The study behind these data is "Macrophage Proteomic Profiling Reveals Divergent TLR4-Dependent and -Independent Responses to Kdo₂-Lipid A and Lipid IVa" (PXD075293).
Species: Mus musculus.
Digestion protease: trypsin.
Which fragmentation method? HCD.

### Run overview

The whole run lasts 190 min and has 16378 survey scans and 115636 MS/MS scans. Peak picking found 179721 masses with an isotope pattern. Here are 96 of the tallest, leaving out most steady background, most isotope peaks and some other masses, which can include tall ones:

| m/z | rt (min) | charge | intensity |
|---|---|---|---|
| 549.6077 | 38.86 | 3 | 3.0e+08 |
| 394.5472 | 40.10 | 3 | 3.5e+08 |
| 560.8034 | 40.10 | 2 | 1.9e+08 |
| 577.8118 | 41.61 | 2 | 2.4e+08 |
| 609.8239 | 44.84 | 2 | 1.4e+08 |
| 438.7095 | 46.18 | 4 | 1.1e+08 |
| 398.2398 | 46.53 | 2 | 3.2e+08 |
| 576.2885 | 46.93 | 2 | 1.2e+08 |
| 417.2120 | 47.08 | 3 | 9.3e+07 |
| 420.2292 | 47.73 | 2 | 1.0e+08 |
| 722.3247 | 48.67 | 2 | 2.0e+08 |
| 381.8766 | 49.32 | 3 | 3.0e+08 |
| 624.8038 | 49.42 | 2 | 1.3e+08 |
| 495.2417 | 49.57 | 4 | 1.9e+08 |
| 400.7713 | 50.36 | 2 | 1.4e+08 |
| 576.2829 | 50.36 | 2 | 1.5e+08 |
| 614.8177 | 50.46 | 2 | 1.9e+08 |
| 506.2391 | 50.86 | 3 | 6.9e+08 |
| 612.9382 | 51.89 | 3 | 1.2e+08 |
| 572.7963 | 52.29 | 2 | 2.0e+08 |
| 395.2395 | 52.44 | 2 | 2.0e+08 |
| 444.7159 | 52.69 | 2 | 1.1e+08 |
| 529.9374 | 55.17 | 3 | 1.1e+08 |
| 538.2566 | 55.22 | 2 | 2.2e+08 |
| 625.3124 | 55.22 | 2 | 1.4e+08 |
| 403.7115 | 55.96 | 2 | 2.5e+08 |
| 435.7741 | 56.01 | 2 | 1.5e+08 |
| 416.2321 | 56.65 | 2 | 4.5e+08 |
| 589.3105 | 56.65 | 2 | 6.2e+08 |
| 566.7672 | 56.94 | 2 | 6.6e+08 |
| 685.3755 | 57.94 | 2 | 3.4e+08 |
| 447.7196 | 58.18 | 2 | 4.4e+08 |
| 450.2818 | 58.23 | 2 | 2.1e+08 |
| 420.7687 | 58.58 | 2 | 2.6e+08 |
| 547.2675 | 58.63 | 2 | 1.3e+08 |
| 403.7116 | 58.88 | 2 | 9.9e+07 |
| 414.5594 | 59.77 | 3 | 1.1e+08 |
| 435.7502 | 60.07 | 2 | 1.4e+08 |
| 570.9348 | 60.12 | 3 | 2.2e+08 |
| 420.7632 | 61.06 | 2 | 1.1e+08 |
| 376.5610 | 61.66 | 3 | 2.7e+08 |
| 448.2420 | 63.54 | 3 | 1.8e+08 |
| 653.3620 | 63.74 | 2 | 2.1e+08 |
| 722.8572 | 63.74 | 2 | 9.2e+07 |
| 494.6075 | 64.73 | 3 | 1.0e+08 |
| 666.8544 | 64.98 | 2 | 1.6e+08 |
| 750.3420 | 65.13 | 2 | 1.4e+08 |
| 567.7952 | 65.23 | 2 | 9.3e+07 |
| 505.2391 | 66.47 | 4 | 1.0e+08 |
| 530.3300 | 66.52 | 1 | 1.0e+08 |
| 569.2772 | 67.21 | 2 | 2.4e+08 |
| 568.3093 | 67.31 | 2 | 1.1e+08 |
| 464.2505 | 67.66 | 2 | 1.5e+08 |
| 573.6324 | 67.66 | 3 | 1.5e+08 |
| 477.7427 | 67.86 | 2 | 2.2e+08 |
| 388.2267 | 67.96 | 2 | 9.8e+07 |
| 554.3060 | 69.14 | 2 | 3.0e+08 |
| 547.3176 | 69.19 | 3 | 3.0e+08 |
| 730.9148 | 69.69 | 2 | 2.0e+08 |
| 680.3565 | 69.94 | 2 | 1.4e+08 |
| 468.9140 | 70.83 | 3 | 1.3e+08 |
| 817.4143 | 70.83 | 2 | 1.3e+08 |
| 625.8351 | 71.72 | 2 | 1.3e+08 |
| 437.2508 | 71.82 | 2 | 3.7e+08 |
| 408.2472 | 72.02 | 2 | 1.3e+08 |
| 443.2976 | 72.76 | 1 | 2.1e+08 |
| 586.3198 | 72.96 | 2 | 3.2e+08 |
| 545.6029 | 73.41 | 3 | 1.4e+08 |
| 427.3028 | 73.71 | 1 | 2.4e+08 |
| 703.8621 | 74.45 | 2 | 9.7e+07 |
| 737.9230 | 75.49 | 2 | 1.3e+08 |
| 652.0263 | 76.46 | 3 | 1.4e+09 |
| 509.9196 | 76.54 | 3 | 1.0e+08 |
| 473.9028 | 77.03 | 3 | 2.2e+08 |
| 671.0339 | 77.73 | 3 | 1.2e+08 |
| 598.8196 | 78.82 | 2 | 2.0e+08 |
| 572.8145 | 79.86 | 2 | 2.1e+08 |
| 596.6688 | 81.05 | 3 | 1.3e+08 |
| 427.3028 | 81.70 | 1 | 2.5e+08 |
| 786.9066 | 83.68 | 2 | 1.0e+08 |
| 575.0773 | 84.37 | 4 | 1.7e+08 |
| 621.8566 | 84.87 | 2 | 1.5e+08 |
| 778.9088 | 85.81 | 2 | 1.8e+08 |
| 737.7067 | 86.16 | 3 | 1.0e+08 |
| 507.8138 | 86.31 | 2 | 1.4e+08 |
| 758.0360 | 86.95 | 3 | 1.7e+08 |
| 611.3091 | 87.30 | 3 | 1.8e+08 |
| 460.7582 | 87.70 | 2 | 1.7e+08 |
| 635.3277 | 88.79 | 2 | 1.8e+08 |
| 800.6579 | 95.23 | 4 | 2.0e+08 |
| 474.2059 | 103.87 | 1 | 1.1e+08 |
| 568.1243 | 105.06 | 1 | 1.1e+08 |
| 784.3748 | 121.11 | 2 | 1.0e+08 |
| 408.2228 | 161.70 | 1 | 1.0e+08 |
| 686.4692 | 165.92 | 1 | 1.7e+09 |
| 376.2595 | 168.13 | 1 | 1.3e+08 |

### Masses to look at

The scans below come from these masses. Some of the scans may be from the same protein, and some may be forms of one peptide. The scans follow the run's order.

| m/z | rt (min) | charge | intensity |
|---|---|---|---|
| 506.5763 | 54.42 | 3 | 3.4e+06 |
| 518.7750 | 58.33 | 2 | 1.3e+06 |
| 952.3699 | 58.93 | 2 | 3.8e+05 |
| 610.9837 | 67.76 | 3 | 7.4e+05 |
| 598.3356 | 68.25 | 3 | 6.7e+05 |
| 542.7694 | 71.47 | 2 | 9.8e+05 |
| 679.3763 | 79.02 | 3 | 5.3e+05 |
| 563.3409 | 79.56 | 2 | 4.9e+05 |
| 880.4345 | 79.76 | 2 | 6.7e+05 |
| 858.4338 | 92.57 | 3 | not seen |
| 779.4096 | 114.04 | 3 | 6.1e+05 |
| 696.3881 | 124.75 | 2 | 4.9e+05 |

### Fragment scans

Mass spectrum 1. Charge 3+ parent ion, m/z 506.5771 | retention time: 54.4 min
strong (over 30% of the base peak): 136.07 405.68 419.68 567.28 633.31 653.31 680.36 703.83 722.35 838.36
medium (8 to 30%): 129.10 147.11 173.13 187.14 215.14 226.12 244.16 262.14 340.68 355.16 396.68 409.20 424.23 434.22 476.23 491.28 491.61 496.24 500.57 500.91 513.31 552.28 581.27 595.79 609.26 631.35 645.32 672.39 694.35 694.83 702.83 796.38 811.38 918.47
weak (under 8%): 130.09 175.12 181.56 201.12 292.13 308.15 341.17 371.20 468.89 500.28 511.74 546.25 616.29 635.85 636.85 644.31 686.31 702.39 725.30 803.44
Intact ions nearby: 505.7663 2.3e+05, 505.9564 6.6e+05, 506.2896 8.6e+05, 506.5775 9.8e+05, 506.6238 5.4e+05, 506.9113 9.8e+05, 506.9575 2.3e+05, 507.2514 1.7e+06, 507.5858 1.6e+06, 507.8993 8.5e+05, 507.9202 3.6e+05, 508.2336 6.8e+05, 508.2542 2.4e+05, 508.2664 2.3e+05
Putative IDs:
1) AHEAEALYQAC[Carbamidomethyl]VR: very likely, 90%
From: GEM-interacting protein (Gmip, Q6PGG2)
Ions assigned: 175.12 y1 | 434.22 y3 | 633.31 y5 | 796.38 y6 | 609.26 b6 | 722.35 b7 | 616.29 y5-NH3 | 694.35 a7 | 500.57 precursor-H2O+++ | 136.07 immonium Y | 500.91 precursor-H2O+++ isotope

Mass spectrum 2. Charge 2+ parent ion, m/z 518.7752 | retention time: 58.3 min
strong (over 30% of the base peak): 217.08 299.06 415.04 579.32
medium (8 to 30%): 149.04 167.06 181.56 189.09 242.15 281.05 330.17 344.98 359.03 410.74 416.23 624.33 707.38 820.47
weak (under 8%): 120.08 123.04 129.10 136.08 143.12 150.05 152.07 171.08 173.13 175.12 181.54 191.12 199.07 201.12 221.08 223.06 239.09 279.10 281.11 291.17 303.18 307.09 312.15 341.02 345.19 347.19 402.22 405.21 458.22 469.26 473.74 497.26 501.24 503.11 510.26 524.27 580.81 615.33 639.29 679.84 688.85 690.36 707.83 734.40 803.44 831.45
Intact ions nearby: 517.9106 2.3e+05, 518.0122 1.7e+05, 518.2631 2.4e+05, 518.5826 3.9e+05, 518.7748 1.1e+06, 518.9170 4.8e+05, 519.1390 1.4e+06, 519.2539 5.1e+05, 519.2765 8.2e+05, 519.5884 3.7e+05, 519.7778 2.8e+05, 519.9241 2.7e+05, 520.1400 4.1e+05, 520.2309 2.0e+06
Putative IDs:
1) SELQYIQR: near certain, 98%
From: GEM-interacting protein (Gmip, Q6PGG2)
Ions assigned: 175.12 y1 | 303.18 y2 | 579.32 y4 | 707.38 y5 | 820.47 y6 | 410.74 y6++ | 217.08 b2 | 330.17 b3 | 458.22 b4 | 690.36 y5-NH3 | 803.44 y6-NH3 | 402.22 y6-NH3++ | 199.07 b2-H2O | 312.15 b3-H2O | 189.09 a2 | 510.26 precursor-NH3++ | 405.21 internal LQY | 136.08 immonium Y

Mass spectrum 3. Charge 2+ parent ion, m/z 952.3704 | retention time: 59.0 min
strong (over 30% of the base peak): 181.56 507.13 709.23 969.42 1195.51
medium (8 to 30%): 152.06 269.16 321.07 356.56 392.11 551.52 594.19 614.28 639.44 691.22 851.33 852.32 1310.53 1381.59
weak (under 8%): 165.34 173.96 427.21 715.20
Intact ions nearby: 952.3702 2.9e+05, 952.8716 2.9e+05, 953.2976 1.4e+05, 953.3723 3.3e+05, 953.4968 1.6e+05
Putative IDs:
1) TTC[Carbamidomethyl]C[Carbamidomethyl]ADPEPEESEEHL: very likely, 90%
From: GEM-interacting protein (Gmip, Q6PGG2)
Ions assigned: 269.16 y2 | 614.28 y5 | 969.42 y8 | 1195.51 y10 | 1310.53 y11 | 1381.59 y12 | 851.33 y14++ | 594.19 b5 | 709.23 b6 | 691.22 b6-H2O | 321.07 internal C[Carbamidomethyl]C[Carbamidomethyl] | 392.11 internal C[Carbamidomethyl]C[Carbamidomethyl]A | 507.13 internal C[Carbamidomethyl]C[Carbamidomethyl]AD

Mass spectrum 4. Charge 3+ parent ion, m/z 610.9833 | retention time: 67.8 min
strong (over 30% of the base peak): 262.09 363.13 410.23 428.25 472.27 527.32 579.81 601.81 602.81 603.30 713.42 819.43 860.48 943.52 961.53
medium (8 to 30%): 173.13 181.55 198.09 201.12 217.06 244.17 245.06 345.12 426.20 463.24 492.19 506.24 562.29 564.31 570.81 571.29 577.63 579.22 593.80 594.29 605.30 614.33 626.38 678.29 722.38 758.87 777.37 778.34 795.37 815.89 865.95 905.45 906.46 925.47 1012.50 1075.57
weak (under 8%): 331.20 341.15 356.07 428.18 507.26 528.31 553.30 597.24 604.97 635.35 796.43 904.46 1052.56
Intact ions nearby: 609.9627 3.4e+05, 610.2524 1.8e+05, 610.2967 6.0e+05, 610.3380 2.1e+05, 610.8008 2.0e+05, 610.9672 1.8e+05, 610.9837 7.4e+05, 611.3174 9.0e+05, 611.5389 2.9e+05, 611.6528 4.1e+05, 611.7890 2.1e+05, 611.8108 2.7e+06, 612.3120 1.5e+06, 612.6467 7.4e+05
Putative IDs:
1) KGITQGPNESPSAFLER: very likely, 90%
From: Gag-Pol polyprotein (A0A7S8ZXC7)
Ions assigned: 564.31 y4 | 635.35 y5 | 722.38 y6 | 819.43 y7 | 906.46 y8 | 528.31 b5 | 796.43 b8 | 925.47 b9 | 463.24 b9++ | 1012.50 b10 | 604.97 precursor-H2O+++ | 605.30 precursor-NH3+++

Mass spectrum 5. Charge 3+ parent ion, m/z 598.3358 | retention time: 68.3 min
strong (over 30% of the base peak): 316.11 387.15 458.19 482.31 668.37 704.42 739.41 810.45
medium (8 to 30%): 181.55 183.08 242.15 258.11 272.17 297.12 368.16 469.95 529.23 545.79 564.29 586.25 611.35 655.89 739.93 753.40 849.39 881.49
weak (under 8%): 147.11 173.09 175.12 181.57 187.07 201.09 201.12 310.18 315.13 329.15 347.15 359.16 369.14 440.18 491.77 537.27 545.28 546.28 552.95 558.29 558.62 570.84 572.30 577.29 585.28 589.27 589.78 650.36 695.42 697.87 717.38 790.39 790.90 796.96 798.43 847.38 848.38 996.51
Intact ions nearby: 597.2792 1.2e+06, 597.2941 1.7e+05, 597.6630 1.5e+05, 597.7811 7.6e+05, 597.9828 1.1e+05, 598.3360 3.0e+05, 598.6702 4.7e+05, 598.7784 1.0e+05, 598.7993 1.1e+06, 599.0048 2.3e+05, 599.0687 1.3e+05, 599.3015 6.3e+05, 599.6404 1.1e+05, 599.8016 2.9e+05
Putative IDs:
1) EANAPGLTSGPRPLALTK: very likely, 90%
From: Formylglycine-generating enzyme (Sumf1, Q8R0F3)
Ions assigned: 147.11 y1 | 570.84 y11++ | 655.89 y13++ | 704.42 y14++ | 739.93 y15++ | 796.96 y16++ | 201.09 b2 | 315.13 b3 | 695.42 y14-H2O++ | 183.08 b2-H2O | 297.12 b3-H2O | 368.16 b4-H2O | 369.14 b4-NH3 | 173.09 a2

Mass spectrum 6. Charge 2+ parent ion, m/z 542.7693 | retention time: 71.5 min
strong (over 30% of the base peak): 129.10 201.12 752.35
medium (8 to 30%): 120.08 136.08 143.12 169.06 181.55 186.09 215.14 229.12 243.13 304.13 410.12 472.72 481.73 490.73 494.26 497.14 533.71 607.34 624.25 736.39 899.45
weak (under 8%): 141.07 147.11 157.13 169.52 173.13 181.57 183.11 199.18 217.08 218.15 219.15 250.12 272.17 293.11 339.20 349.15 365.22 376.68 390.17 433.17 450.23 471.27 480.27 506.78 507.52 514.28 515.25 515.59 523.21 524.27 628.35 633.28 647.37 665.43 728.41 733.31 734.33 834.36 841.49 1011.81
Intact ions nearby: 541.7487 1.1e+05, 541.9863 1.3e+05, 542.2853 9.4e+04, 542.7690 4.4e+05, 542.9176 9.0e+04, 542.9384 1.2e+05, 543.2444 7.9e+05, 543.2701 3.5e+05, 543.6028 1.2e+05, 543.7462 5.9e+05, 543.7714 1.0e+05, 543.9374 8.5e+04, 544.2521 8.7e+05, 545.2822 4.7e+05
Putative IDs:
1) ANYELEFAK: near certain, 99%
From: GEM-interacting protein (Gmip, Q6PGG2)
Ions assigned: 147.11 y1 | 218.15 y2 | 365.22 y3 | 494.26 y4 | 607.34 y5 | 736.39 y6 | 899.45 y7 | 450.23 y7++ | 186.09 b2 | 349.15 b3 | 129.10 y1-H2O | 201.12 y2-NH3 | 169.06 b2-NH3 | 120.08 immonium F | 136.08 immonium Y

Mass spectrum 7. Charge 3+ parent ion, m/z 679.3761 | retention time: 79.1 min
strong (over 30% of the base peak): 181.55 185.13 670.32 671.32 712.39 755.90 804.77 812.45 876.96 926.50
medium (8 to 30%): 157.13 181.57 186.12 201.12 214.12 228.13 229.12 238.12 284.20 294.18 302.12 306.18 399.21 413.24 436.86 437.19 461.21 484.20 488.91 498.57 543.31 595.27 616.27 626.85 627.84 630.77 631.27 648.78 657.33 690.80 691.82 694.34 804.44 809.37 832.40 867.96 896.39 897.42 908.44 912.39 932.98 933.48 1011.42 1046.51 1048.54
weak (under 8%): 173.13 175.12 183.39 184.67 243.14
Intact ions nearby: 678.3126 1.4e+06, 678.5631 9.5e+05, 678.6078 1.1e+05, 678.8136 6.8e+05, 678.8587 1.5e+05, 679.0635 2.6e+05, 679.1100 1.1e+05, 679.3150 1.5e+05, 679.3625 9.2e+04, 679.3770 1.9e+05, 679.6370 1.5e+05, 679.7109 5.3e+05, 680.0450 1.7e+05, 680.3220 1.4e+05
Putative IDs:
1) ALVELSGNSPHDITSVLKR: very likely, 90%
From: GEM-interacting protein (Gmip, Q6PGG2)
Ions assigned: 175.12 y1 | 626.85 y11++ | 712.39 y13++ | 755.90 y14++ | 812.45 y15++ | 876.96 y16++ | 926.50 y17++ | 185.13 b2 | 284.20 b3 | 413.24 b4 | 867.96 y16-H2O++ | 157.13 a2

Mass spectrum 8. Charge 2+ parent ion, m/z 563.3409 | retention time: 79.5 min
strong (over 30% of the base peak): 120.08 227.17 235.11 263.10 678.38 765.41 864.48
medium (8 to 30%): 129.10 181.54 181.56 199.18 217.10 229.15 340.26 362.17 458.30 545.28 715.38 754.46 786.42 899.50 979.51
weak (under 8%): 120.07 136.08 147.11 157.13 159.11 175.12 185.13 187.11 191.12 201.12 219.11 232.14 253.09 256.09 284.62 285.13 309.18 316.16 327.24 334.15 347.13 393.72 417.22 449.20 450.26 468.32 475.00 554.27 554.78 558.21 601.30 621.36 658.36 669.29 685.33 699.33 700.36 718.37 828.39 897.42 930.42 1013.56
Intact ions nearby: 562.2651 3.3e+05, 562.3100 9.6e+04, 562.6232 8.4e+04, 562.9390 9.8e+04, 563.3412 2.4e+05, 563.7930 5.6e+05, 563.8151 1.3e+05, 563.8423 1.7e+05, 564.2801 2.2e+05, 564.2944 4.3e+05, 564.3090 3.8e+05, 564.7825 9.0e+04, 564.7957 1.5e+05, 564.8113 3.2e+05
Putative IDs:
1) LLLAGLQNAGR: near certain, 99%
From: Gag-Pol polyprotein (A0A7S8ZXC7)
Ions assigned: 175.12 y1 | 232.14 y2 | 417.22 y4 | 545.28 y5 | 658.36 y6 | 715.38 y7 | 786.42 y8 | 393.72 y8++ | 899.50 y9 | 450.26 y9++ | 227.17 b2 | 340.26 b3 | 468.32 b5 | 199.18 a2

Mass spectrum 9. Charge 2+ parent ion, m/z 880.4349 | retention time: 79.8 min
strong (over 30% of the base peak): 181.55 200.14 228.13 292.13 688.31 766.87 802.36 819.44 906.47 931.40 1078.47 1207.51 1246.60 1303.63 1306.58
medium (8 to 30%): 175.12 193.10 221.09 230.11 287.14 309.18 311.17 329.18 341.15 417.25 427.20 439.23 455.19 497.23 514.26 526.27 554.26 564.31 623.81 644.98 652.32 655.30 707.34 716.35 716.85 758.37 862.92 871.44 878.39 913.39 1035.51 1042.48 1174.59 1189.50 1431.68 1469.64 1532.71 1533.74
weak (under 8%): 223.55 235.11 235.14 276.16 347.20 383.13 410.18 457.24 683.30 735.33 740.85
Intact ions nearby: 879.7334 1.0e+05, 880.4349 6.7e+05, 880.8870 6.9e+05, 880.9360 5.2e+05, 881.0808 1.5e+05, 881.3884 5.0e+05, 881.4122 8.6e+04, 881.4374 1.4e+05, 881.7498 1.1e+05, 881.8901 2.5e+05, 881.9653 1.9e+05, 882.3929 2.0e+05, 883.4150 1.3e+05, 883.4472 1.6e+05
Against scan 4, this peptide measures about 71.07 Da lighter. The peaks in common include that scan's y4, y7 and y8. Shifted by that mass: that scan's b5 to 457.24 (b4 here).
Putative IDs:
1) [Carbamidomethyl]-GITQGPNESPSAFLER: toss-up, 50%
From: Gag-Pol polyprotein (A0A7S8ZXC7), if the peptide is right
Ions assigned: 175.12 y1 | 417.25 y3 | 564.31 y4 | 819.44 y7 | 906.47 y8 | 1035.51 y9 | 1246.60 y11 | 623.81 y11++ | 1303.63 y12 | 652.32 y12++ | 1431.68 y13 | 716.35 y13++ | 766.87 y14++ | 228.13 b2 | 329.18 b3 | 457.24 b4 | 514.26 b5 | 287.14 y2-NH3 | 311.17 b3-H2O | 439.23 b4-H2O | 497.23 b5-NH3 | 200.14 a2 | 871.44 precursor-H2O++ | 230.11 internal TQ | 341.15 internal PNE | 716.85 y13++ isotope

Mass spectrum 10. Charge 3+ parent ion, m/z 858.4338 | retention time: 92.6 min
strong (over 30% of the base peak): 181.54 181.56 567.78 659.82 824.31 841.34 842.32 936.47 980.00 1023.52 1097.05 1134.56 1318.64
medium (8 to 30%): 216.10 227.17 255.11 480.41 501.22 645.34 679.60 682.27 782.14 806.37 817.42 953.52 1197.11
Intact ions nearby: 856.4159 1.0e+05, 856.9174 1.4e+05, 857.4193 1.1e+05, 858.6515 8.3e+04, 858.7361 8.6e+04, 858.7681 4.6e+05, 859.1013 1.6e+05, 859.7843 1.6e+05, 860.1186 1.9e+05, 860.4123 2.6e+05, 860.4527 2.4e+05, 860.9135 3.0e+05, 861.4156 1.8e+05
Putative IDs:
1) ILLENLGEASSQPSPTQYAQEAAR: very likely, 90%
From: Intermembrane lipid transfer protein VPS13C (Vps13c, Q8BX70)
Ions assigned: 645.34 y6 | 936.47 y8 | 1134.56 y10 | 567.78 y10++ | 1318.64 y12 | 659.82 y12++ | 227.17 b2 | 953.52 b9 | 1023.52 b10-NH3 | 216.10 internal SQ

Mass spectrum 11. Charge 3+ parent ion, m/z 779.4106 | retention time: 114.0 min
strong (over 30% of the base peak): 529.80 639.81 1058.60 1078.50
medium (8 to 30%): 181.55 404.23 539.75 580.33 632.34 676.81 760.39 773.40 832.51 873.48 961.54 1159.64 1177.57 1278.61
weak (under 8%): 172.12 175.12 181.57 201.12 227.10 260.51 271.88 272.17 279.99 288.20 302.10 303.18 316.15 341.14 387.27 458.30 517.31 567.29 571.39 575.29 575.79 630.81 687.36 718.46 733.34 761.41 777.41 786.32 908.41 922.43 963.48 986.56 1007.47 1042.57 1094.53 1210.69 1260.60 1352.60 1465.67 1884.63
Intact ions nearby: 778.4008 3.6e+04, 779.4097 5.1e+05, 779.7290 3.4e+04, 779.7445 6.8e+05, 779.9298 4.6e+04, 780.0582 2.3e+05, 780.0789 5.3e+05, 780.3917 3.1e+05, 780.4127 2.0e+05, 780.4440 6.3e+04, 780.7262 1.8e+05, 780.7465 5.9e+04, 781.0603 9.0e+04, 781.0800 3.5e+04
Putative IDs:
1) GVLKDYTGEDVTPENFLAVLR: near certain, 99%
From: Legumain (Lgmn, O89017)
Ions assigned: 175.12 y1 | 288.20 y2 | 387.27 y3 | 458.30 y4 | 571.39 y5 | 718.46 y6 | 832.51 y7 | 961.54 y8 | 1058.60 y9 | 529.80 y9++ | 1159.64 y10 | 580.33 y10++ | 777.41 b7 | 963.48 b9 | 1078.50 b10 | 539.75 b10++ | 1177.57 b11 | 1278.61 b12 | 639.81 b12++ | 760.39 b7-NH3 | 1260.60 b12-H2O | 630.81 b12-H2O++ | 773.40 precursor-H2O+++ | 201.12 internal VT | 227.10 internal PE | 316.15 internal DVT | 341.14 internal PEN

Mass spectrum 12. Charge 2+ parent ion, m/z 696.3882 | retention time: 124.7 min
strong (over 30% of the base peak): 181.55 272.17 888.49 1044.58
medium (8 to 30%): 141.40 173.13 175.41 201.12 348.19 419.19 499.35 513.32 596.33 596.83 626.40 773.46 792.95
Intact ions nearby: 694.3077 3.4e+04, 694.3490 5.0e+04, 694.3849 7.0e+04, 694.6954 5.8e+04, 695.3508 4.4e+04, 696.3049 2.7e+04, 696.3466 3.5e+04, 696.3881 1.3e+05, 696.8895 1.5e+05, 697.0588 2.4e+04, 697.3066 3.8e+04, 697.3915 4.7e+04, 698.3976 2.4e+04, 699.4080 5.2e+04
Putative IDs:
1) SLFGVDFLQLPR: near certain, 99%
From: GEM-interacting protein (Gmip, Q6PGG2)
Ions assigned: 272.17 y2 | 513.32 y4 | 626.40 y5 | 773.46 y6 | 888.49 y7 | 1044.58 y9 | 596.33 y10++ | 201.12 b2 | 348.19 b3 | 173.13 a2 | 419.19 internal FGVD | 596.83 y10++ isotope

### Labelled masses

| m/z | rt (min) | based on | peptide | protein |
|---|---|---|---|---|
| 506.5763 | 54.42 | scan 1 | AHEAEALYQAC[Carbamidomethyl]VR | Gmip |
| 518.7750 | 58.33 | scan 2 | SELQYIQR | Gmip |
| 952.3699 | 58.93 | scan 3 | TTC[Carbamidomethyl]C[Carbamidomethyl]ADPEPEESEEHL | Gmip |
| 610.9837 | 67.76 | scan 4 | KGITQGPNESPSAFLER | Gag-Pol polyprotein (A0A7S8ZXC7) |
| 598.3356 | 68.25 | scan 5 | EANAPGLTSGPRPLALTK | Sumf1 |
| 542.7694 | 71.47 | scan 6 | ANYELEFAK | Gmip |
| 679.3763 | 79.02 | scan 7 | ALVELSGNSPHDITSVLKR | Gmip |
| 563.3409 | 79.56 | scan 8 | LLLAGLQNAGR | Gag-Pol polyprotein (A0A7S8ZXC7) |
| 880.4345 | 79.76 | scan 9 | [Carbamidomethyl]-GITQGPNESPSAFLER (uncertain) | Gag-Pol polyprotein (A0A7S8ZXC7), if the peptide is right |
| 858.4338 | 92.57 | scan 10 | ILLENLGEASSQPSPTQYAQEAAR | Vps13c |
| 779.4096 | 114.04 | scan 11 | GVLKDYTGEDVTPENFLAVLR | Lgmn |
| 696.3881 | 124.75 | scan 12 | SLFGVDFLQLPR | Gmip |

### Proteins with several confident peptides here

- Scans 1, 2, 3, 6, 7 and 12: 6 peptides of GEM-interacting protein (Gmip, Q6PGG2). These scans cover residues 123-131, 220-227, 268-280, 546-557, 606-624 and 956-971 of its 971 residues.
- Scans 4 and 8: 2 peptides of Gag-Pol polyprotein (A0A7S8ZXC7). These scans cover residues 335-345 and 354-370 of its 1734 residues. Scan 9 may belong here too.